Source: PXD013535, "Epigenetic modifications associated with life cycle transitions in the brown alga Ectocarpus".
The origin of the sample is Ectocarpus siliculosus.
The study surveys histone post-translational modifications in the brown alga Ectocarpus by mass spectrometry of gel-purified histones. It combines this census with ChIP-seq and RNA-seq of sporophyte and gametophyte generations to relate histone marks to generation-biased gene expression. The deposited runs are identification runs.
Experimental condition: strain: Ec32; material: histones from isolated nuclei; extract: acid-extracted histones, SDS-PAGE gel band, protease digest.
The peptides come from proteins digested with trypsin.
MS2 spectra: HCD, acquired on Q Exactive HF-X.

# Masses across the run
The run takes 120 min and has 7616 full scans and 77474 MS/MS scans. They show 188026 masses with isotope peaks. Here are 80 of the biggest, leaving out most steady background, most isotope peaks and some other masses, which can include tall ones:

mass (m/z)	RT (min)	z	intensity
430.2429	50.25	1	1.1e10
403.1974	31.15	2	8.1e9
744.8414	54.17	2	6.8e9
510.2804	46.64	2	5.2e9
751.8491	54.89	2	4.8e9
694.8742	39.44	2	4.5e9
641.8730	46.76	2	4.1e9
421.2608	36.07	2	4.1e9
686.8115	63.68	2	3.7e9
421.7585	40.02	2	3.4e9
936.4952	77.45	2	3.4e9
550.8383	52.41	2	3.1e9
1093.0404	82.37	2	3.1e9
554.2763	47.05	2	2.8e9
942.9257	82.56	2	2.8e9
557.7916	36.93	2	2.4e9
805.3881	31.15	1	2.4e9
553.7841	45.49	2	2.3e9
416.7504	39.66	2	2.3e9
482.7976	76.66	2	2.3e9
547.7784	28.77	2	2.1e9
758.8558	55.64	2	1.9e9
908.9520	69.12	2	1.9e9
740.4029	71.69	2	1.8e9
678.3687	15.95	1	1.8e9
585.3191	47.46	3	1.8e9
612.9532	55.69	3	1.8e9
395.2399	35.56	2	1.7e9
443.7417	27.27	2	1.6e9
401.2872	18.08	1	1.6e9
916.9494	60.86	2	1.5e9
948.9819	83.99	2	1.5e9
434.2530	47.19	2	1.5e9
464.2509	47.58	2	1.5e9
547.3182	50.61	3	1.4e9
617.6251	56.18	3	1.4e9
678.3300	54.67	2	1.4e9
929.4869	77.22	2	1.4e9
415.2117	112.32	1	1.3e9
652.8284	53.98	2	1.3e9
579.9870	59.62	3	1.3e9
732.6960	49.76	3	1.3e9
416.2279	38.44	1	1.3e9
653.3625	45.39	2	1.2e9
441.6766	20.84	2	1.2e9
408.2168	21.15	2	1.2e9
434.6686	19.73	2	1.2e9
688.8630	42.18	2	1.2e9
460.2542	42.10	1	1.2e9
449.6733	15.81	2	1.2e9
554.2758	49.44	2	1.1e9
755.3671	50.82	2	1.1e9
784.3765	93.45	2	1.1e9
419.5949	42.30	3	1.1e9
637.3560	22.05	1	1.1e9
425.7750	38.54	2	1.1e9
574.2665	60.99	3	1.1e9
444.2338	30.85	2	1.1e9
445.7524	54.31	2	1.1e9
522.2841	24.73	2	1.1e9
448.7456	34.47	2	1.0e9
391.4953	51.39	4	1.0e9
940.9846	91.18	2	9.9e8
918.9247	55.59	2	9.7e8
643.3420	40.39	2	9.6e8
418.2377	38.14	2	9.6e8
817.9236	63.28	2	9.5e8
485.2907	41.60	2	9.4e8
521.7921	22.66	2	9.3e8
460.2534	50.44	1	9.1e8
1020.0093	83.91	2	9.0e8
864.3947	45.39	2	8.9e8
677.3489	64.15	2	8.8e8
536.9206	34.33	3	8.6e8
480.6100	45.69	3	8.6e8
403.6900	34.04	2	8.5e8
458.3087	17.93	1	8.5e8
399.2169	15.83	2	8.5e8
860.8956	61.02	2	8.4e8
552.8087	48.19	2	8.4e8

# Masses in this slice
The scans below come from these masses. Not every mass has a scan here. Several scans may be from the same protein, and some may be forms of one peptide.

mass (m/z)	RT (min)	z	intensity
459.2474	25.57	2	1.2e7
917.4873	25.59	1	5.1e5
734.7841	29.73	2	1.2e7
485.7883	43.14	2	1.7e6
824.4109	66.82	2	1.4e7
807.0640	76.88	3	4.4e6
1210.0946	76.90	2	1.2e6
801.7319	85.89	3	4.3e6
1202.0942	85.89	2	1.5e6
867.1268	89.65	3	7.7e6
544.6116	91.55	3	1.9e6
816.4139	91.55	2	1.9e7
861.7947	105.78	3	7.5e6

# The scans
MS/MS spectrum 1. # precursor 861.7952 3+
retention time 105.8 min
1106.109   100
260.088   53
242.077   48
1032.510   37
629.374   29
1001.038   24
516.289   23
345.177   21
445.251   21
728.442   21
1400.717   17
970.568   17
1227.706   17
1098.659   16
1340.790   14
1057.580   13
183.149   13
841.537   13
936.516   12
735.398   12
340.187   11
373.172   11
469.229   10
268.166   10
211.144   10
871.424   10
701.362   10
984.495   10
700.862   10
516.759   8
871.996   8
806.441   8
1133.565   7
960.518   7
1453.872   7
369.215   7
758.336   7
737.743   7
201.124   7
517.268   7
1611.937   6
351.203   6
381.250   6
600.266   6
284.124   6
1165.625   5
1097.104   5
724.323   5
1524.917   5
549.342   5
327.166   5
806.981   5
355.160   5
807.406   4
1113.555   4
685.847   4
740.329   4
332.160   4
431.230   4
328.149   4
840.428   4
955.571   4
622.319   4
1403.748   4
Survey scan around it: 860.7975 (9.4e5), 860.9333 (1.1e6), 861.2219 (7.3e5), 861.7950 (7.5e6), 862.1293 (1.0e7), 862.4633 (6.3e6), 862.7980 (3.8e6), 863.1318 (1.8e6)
Possible sequences:
* GSDLPLEEMSALLEKELVIAGAAAR 0.99
Fragment matches:
| m/z | ion |
|---|---|
| 1106.11 | y21(2+) |
| 260.09 | b3 |
| 242.08 | b3-H2O |
| 629.37 | y7 |
| 1001.04 | y19(2+) |
| 516.29 | y6 |
| 345.18 | a4 |
| 445.25 | y5 |
| 728.44 | y8 |
| 970.57 | y10 |
| 1227.71 | y12 |
| 1098.66 | y11 |
| 1340.79 | y13 |
| 1057.58 | y20(2+) |
| 183.15 | int LP-CO |
| 936.52 | y18(2+) |
| 340.19 | int PLE |
| 373.17 | b4 |
| 469.23 | int PLEE |
| 211.14 | int LP |
| 872.00 | y17(2+) |
| 1453.87 | y14 |
| 1611.94 | y16 |
| 600.27 | int PLEEM |
| 1097.10 | y21-H2O(2+) |
| 1524.92 | y15 |
| 355.16 | b4-H2O |
| 807.41 | b15(2+) |

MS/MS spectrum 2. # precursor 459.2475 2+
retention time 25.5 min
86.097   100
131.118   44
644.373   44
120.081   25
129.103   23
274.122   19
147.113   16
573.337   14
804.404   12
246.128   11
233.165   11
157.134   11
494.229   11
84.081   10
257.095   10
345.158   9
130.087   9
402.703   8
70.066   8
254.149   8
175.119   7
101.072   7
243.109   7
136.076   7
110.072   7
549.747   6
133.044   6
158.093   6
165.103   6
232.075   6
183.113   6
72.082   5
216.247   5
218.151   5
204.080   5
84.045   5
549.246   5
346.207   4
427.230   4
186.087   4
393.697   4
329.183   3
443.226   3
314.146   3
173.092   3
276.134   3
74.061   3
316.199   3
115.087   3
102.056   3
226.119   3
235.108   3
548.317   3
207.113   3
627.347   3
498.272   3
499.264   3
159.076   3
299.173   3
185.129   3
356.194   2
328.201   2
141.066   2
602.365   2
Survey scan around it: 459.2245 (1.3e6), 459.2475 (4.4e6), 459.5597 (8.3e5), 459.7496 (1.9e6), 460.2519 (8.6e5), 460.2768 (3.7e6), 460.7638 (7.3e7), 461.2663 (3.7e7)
Possible sequences:
* LC(+57.02)AINQAK 0.99
Fragment matches:
| m/z | ion |
|---|---|
| 86.10 | Imm-L/I |
| 644.37 | y6 |
| 129.10 | y1-H2O |
| 274.12 | b2 |
| 147.11 | y1 |
| 573.34 | y5 |
| 804.40 | y7 |
| 246.13 | a2 |
| 157.13 | int AI-CO |
| 84.08 | Imm-K-NH3 |
| 345.16 | b3 |
| 130.09 | y1-NH3 |
| 402.70 | y7(2+) |
| 101.07 | Imm-Q |
| 243.11 | int NQ |
| 133.04 | Imm-C(cam) |
| 232.08 | int C(+57.02)A |
| 218.15 | y2 |
| 204.08 | int C(+57.02)A-CO |
| 84.05 | Imm-Q-NH3 |
| 346.21 | y3 |
| 427.23 | int AINQ |
| 329.18 | y3-NH3 |
| 443.23 | y4-NH3 |
| 314.15 | int NQA |
| 627.35 | y6-NH3 |
| 299.17 | int AIN |
| 185.13 | int AI |
| 356.19 | int INQ |
| 328.20 | y3-H2O |

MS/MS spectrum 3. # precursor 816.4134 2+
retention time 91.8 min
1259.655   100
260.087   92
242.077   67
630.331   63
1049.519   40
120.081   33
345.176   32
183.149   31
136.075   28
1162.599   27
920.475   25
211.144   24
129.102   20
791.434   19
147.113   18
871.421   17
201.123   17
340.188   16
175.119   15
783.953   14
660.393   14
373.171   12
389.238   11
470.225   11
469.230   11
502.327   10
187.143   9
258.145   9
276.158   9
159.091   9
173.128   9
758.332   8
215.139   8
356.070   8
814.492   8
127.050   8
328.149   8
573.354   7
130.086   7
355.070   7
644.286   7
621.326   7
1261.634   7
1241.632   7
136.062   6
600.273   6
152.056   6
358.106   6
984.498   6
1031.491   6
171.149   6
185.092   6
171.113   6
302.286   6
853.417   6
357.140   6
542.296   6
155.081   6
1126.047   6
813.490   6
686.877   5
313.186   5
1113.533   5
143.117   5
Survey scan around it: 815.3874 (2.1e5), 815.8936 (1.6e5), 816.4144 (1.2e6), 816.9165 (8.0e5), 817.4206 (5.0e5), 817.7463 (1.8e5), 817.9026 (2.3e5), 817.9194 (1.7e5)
Against scan 1, this peptide measures about 951.55 Da lighter. Shared peaks include scan 1's b3 and b4. Moved by the same mass: scan 1's y11 to 147.11 (y1 here), y12 to 276.16 (y2 here), y13 to 389.24 (y3 here), y14 to 502.33 (y4 here), y16 to 660.39 (y6 here).
Possible sequences:
* GSDLPLEEMSALLEK 0.99
Fragment matches:
| m/z | ion |
|---|---|
| 1259.66 | y11 |
| 260.09 | b3 |
| 242.08 | b3-H2O |
| 630.33 | y11(2+) |
| 1049.52 | y9 |
| 345.18 | a4 |
| 183.15 | int LP-CO |
| 1162.60 | y10 |
| 920.48 | y8 |
| 211.14 | int LP |
| 129.10 | y1-H2O |
| 791.43 | y7 |
| 147.11 | y1 |
| 340.19 | int PLE |
| 660.39 | y6 |
| 373.17 | b4 |
| 389.24 | y3 |
| 470.23 | b5 |
| 469.23 | int PLEE |
| 502.33 | y4 |
| 258.15 | y2-H2O |
| 276.16 | y2 |
| 127.05 | b2-H2O |
| 130.09 | y1-NH3 |
| 621.33 | y11-H2O(2+) |
| 600.27 | int PLEEM |
| 686.88 | y12(2+) |

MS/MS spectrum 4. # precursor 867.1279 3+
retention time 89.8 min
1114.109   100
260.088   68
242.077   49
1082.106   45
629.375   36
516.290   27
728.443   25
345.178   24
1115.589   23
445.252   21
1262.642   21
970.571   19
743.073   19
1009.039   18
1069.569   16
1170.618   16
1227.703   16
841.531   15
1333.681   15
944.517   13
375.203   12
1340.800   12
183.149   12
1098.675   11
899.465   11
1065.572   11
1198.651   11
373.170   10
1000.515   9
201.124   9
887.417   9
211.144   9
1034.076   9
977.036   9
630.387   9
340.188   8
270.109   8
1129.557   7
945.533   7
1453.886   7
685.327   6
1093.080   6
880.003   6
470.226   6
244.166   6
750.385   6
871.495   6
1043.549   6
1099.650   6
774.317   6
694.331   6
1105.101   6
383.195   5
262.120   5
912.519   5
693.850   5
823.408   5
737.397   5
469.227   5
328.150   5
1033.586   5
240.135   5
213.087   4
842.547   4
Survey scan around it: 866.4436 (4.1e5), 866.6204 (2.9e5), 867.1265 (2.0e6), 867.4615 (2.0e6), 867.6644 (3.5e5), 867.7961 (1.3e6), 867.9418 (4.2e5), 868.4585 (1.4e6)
Relative to scan 1, this peptide measures about 16.00 Da heavier. Recurring here: that scan's y6, y7, y8, y10, y11, y12, y13 and y14. Moved by the same mass, divided by the ion's charge: that scan's y17(2+) to 880.00, y18(2+) to 944.52, y19(2+) to 1009.04, y20(2+) to 1065.57, y21(2+) to 1114.11.
Possible sequences:
* GSDLPLEEM(+15.99)SALLEKELVIAGAAAR 0.99
Fragment matches:
| m/z | ion |
|---|---|
| 1114.11 | y21(2+) |
| 260.09 | b3 |
| 242.08 | b3-H2O |
| 1082.11 | y21-CH4SO(2+) |
| 629.38 | y7 |
| 516.29 | y6 |
| 728.44 | y8 |
| 345.18 | a4 |
| 445.25 | y5 |
| 970.57 | y10 |
| 1009.04 | y19(2+) |
| 1227.70 | y12 |
| 841.53 | y9 |
| 944.52 | y18(2+) |
| 1340.80 | y13 |
| 183.15 | int LP-CO |
| 1098.68 | y11 |
| 1065.57 | y20(2+) |
| 373.17 | b4 |
| 1000.52 | y19-NH3(2+) |
| 211.14 | int LP |
| 977.04 | y19-CH4SO(2+) |
| 340.19 | int PLE |
| 1453.89 | y14 |
| 880.00 | y17(2+) |
| 470.23 | b5 |
| 1105.10 | y21-H2O(2+) |
| 912.52 | y18-CH4SO(2+) |
| 469.23 | int PLEE |
| 1033.59 | y20-CH4SO(2+) |
Looks chimeric with: EASIYTGITLAEYFR/2 at m/z 867.44, with y7 899.47, y9 1069.57, y10 1170.62, y11 1333.68

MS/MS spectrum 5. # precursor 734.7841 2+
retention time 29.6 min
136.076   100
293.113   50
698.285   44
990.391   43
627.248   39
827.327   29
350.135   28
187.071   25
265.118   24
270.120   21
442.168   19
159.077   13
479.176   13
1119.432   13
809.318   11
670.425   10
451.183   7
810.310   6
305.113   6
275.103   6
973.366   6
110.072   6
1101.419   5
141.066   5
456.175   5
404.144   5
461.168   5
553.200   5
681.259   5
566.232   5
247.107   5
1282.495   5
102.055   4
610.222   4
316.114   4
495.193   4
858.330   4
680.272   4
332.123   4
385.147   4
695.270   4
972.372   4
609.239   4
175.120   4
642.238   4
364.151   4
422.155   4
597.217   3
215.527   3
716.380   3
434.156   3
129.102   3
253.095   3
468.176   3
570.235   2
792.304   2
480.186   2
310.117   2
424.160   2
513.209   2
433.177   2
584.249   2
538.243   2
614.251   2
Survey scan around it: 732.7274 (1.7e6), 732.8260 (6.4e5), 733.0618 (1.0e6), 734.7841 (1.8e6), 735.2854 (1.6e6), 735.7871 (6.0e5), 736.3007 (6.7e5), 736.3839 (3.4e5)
Possible sequences:
* GEYEYEAGQGDHN 0.99
Fragment matches:
| m/z | ion |
|---|---|
| 136.08 | Imm-Y |
| 293.11 | int EY |
| 698.29 | y7 |
| 990.39 | y9 |
| 627.25 | y6 |
| 827.33 | y8 |
| 350.14 | b3 |
| 187.07 | b2 |
| 265.12 | int EY-CO |
| 270.12 | y2 |
| 442.17 | y4 |
| 159.08 | a2 |
| 479.18 | b4 |
| 1119.43 | y10 |
| 809.32 | y8-H2O |
| 451.18 | a4 |
| 275.10 | int EY-H2O |
| 973.37 | y9-NH3 |
| 110.07 | Imm-H |
| 1101.42 | y10-H2O |
| 456.18 | int YEY |
| 404.14 | int EYE-H2O |
| 461.17 | b4-H2O |
| 553.20 | y5-NH3 |
| 681.26 | y7-NH3 |
| 1282.50 | y11 |
| 102.06 | Imm-E |
| 610.22 | y6-NH3 |
| 680.27 | y7-H2O |
| 332.12 | b3-H2O |
| 385.15 | y3 |
| 972.37 | y9-H2O |
| 609.24 | y6-H2O |
| 642.24 | b5 |
| 364.15 | int YEA |
| 422.16 | int EYE |
| 253.10 | y2-NH3 |
| 310.12 | int GDH |
| 424.16 | y4-H2O |

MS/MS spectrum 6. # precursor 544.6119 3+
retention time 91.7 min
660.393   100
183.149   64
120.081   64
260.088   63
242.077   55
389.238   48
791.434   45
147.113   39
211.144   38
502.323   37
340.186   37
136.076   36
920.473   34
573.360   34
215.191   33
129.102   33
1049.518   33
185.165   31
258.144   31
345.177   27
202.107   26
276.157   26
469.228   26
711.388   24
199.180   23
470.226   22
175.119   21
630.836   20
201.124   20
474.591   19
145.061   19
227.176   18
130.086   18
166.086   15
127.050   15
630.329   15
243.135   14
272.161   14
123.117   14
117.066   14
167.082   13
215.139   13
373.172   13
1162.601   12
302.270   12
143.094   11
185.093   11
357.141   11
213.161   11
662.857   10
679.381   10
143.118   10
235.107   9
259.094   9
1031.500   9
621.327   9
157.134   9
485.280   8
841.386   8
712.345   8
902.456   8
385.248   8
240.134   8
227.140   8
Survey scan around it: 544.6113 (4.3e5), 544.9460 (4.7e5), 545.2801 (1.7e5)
Same neutral mass as scan 3, at another charge and at about the same time. The peaks in common include scan 3's y3, y4, y6, y7, y8, y9, y10 and y11(2+).
Possible sequences:
* GSDLPLEEMSALLEK 0.99
Fragment matches:
| m/z | ion |
|---|---|
| 660.39 | y6 |
| 183.15 | int LP-CO |
| 260.09 | b3 |
| 242.08 | b3-H2O |
| 389.24 | y3 |
| 791.43 | y7 |
| 147.11 | y1 |
| 211.14 | int LP |
| 502.32 | y4 |
| 340.19 | int PLE |
| 920.47 | y8 |
| 573.36 | y5 |
| 129.10 | y1-H2O |
| 1049.52 | y9 |
| 258.14 | y2-H2O |
| 345.18 | a4 |
| 276.16 | y2 |
| 469.23 | int PLEE |
| 199.18 | int LL-CO |
| 470.23 | b5 |
| 630.84 | y11(2+) iso1 |
| 145.06 | b2 |
| 227.18 | int LL |
| 130.09 | y1-NH3 |
| 127.05 | b2-H2O |
| 630.33 | y11(2+) |
| 243.14 | int LE |
| 272.16 | int SAL |
| 117.07 | a2 |
| 215.14 | int LE-CO |
| 373.17 | b4 |
| 1162.60 | y10 |
| 259.09 | int EE |
| 1031.50 | y9-H2O |
| 621.33 | y11-H2O(2+) |
| 841.39 | b8 |
| 712.35 | b7 |

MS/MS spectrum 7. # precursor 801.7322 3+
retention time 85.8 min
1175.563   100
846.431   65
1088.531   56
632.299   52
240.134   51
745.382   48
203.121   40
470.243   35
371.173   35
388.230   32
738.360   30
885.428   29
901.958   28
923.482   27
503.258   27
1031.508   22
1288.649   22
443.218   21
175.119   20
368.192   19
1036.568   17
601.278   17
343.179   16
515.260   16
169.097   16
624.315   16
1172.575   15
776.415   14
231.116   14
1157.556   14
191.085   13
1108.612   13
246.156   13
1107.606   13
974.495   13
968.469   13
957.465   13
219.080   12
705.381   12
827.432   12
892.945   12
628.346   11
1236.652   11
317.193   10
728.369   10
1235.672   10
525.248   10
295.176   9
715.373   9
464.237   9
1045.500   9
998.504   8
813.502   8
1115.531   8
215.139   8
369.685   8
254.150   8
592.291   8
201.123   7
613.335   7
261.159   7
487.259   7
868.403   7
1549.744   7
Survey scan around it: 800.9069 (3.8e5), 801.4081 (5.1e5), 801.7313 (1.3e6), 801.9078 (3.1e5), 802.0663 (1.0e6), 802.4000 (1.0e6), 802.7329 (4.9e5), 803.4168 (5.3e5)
Possible sequences:
* VMPAAMPGVNFLSGGQTLEDAAAR 0.99
Fragment matches:
| m/z | ion |
|---|---|
| 1175.56 | y12 |
| 846.43 | y8 |
| 1088.53 | y11 |
| 632.30 | y6 |
| 240.13 | int PAA |
| 745.38 | y7 |
| 203.12 | a2 |
| 470.24 | b5 |
| 371.17 | int MPAA |
| 388.23 | y4 |
| 901.96 | y18(2+) |
| 503.26 | y5 |
| 1031.51 | y10 |
| 1288.65 | y13 |
| 175.12 | y1 |
| 368.19 | int PGVN |
| 601.28 | b6 |
| 515.26 | int PGVNF |
| 169.10 | int PA |
| 231.12 | b2 |
| 1157.56 | y12-H2O |
| 246.16 | y2 |
| 974.50 | y9 |
| 968.47 | b10 |
| 957.47 | y9-NH3 |
| 892.95 | y18-H2O(2+) |
| 628.35 | int PGVNFL |
| 317.19 | y3 |
| 525.25 | int PAAMPG |
| 1115.53 | b11 |
| 215.14 | int TL |
| 254.15 | int PGV |
| 201.12 | int LS |
| 261.16 | int FL |

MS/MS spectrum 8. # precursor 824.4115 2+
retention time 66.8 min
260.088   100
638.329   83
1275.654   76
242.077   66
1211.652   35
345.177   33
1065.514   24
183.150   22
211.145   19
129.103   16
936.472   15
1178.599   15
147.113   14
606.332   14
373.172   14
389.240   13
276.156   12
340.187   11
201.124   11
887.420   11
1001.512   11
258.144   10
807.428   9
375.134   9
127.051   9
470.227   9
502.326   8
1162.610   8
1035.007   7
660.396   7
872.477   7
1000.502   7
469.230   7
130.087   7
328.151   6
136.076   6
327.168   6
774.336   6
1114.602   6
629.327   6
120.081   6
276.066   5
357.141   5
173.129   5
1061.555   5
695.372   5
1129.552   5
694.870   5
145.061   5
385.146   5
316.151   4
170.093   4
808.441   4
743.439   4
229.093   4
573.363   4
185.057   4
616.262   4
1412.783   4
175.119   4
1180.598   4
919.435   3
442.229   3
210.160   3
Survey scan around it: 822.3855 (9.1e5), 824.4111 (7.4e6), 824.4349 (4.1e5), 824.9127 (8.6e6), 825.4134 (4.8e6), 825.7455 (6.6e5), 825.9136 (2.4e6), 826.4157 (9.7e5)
Relative to scan 6, this peptide measures about 15.99 Da heavier. The peaks in common include that scan's b4, b5, y1, y2, y3, y4, y5 and y6. Moved by the same mass, divided by the ion's charge: that scan's y7 to 807.43, y8 to 936.47, y9 to 1065.51, y10 to 1178.60, y11(2+) to 638.33.
Possible sequences:
* GSDLPLEEM(+15.99)SALLEK 0.99
Fragment matches:
| m/z | ion |
|---|---|
| 260.09 | b3 |
| 638.33 | y11(2+) |
| 1275.65 | y11 |
| 242.08 | b3-H2O |
| 1211.65 | y11-CH4SO |
| 345.18 | a4 |
| 1065.51 | y9 |
| 183.15 | int LP-CO |
| 211.15 | int LP |
| 129.10 | y1-H2O |
| 936.47 | y8 |
| 1178.60 | y10 |
| 147.11 | y1 |
| 606.33 | y11-CH4SO(2+) |
| 373.17 | b4 |
| 389.24 | y3 |
| 276.16 | y2 |
| 340.19 | int PLE |
| 1001.51 | y9-CH4SO |
| 258.14 | y2-H2O |
| 807.43 | y7 |
| 127.05 | b2-H2O |
| 470.23 | b5 |
| 502.33 | y4 |
| 660.40 | y6 |
| 872.48 | y8-CH4SO |
| 469.23 | int PLEE |
| 130.09 | y1-NH3 |
| 1114.60 | y10-CH4SO |
| 629.33 | y11-H2O(2+) |
| 695.37 | y12(2+) iso1 |
| 694.87 | y12(2+) |
| 145.06 | b2 |
| 316.15 | int SDL |
| 573.36 | y5 |
| 616.26 | int PLEEM(+15.99) |
| 442.23 | a5 |

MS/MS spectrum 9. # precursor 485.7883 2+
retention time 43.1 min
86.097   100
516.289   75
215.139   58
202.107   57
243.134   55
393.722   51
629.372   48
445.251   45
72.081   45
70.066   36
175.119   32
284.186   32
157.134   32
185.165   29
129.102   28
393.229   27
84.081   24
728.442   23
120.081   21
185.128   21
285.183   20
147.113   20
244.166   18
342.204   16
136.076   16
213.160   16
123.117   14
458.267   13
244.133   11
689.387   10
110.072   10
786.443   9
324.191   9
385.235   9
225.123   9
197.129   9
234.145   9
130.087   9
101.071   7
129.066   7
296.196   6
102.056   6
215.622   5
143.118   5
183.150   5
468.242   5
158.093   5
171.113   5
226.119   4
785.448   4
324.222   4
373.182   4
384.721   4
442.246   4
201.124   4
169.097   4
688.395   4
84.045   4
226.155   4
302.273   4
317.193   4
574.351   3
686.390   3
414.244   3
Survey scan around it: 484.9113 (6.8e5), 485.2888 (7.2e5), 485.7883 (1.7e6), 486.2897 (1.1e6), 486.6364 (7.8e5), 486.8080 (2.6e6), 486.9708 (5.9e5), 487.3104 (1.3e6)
Compared with scan 1, the neutral mass is about 1612.80 Da lighter. The peaks in common include scan 1's y5, y6, y7 and y8.
Possible sequences:
* ELVIAGAAAR 0.99
Fragment matches:
| m/z | ion |
|---|---|
| 86.10 | Imm-L/I |
| 516.29 | y6 |
| 215.14 | a2 |
| 243.13 | b2 |
| 629.37 | y7 |
| 445.25 | y5 |
| 72.08 | Imm-V |
| 175.12 | y1 |
| 157.13 | int IA-CO |
| 185.17 | int LV-CO |
| 728.44 | y8 |
| 185.13 | int IA |
| 342.20 | b3 |
| 213.16 | int LV |
| 324.19 | b3-H2O |
| 225.12 | b2-H2O |
| 101.07 | int AG-CO |
| 129.07 | int AG |
| 102.06 | a1 |
| 158.09 | y1-NH3 |
| 84.05 | Imm-E-H2O |
| 317.19 | y3 |

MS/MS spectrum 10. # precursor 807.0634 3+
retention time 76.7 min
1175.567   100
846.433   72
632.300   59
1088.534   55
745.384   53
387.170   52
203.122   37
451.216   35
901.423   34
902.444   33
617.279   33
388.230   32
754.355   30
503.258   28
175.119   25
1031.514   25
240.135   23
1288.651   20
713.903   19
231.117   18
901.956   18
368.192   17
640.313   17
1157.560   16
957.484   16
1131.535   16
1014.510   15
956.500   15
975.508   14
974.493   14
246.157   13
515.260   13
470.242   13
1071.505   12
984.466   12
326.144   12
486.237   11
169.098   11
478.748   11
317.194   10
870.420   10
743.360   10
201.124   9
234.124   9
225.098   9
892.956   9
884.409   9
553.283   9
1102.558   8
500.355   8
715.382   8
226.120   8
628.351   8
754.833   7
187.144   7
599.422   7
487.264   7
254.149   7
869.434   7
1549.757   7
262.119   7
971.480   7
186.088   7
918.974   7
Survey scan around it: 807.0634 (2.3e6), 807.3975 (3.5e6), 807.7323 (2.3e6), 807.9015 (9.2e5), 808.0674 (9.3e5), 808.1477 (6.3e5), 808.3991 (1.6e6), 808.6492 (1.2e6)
Against scan 7, this peptide measures about 15.99 Da heavier. Shared peaks include scan 7's y7, y8, y9, y10, y11, y12, y13 and y18(2+). Shifted by that mass: scan 7's b6 to 617.28, b10 to 984.47, b11 to 1131.54.
Possible sequences:
* VMPAAM(+15.99)PGVNFLSGGQTLEDAAAR 0.98
Fragment matches:
| m/z | ion |
|---|---|
| 1175.57 | y12 |
| 846.43 | y8 |
| 632.30 | y6 |
| 1088.53 | y11 |
| 745.38 | y7 |
| 387.17 | int PAAM(+15.99) |
| 203.12 | a2 |
| 617.28 | b6 |
| 388.23 | y4 |
| 503.26 | y5 |
| 175.12 | y1 |
| 1031.51 | y10 |
| 240.14 | int PAA |
| 1288.65 | y13 |
| 231.12 | b2 |
| 901.96 | y18(2+) |
| 368.19 | int PGVN |
| 1157.56 | y12-H2O |
| 1131.54 | b11 |
| 974.49 | y9 |
| 246.16 | y2 |
| 515.26 | int PGVNF |
| 470.24 | b5 |
| 1071.51 | y11-NH3 |
| 984.47 | b10 |
| 169.10 | int PA |
| 478.75 | y9-H2O(2+) |
| 317.19 | y3 |
| 870.42 | b9 |
| 201.12 | int LS |
| 234.12 | int NF-CO |
| 892.96 | y18-H2O(2+) |
| 553.28 | b6-CH4SO |
| 628.35 | int PGVNFL |
| 254.15 | int PGV |
| 1549.76 | y15 |
| 262.12 | int NF |
| 186.09 | int GQ |

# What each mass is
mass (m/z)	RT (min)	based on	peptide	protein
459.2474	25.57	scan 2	LC(+57.02)AINQAK	FBA1
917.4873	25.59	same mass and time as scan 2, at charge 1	LC(+57.02)AINQAK	FBA1
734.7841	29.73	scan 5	GEYEYEAGQGDHN	FBA1
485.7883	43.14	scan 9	ELVIAGAAAR	FBA1
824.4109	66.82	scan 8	GSDLPLEEM(+15.99)SALLEK	FBA1
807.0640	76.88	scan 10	VMPAAM(+15.99)PGVNFLSGGQTLEDAAAR	FBA1
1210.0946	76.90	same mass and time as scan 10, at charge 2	VMPAAM(+15.99)PGVNFLSGGQTLEDAAAR	FBA1
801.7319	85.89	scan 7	VMPAAMPGVNFLSGGQTLEDAAAR	FBA1
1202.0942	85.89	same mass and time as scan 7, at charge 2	VMPAAMPGVNFLSGGQTLEDAAAR	FBA1
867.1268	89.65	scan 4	GSDLPLEEM(+15.99)SALLEKELVIAGAAAR	FBA1
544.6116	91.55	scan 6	GSDLPLEEMSALLEK	FBA1
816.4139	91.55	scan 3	GSDLPLEEMSALLEK	FBA1
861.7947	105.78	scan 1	GSDLPLEEMSALLEKELVIAGAAAR	FBA1

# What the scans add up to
- Scans 1, 2, 3, 4, 5, 6, 7, 8, 9 and 10: 6 peptides of fructose-bisphosphate aldolase (FBA1, D7FPZ7). These scans cover residues 316-347 and 376-413 of its 413 residues.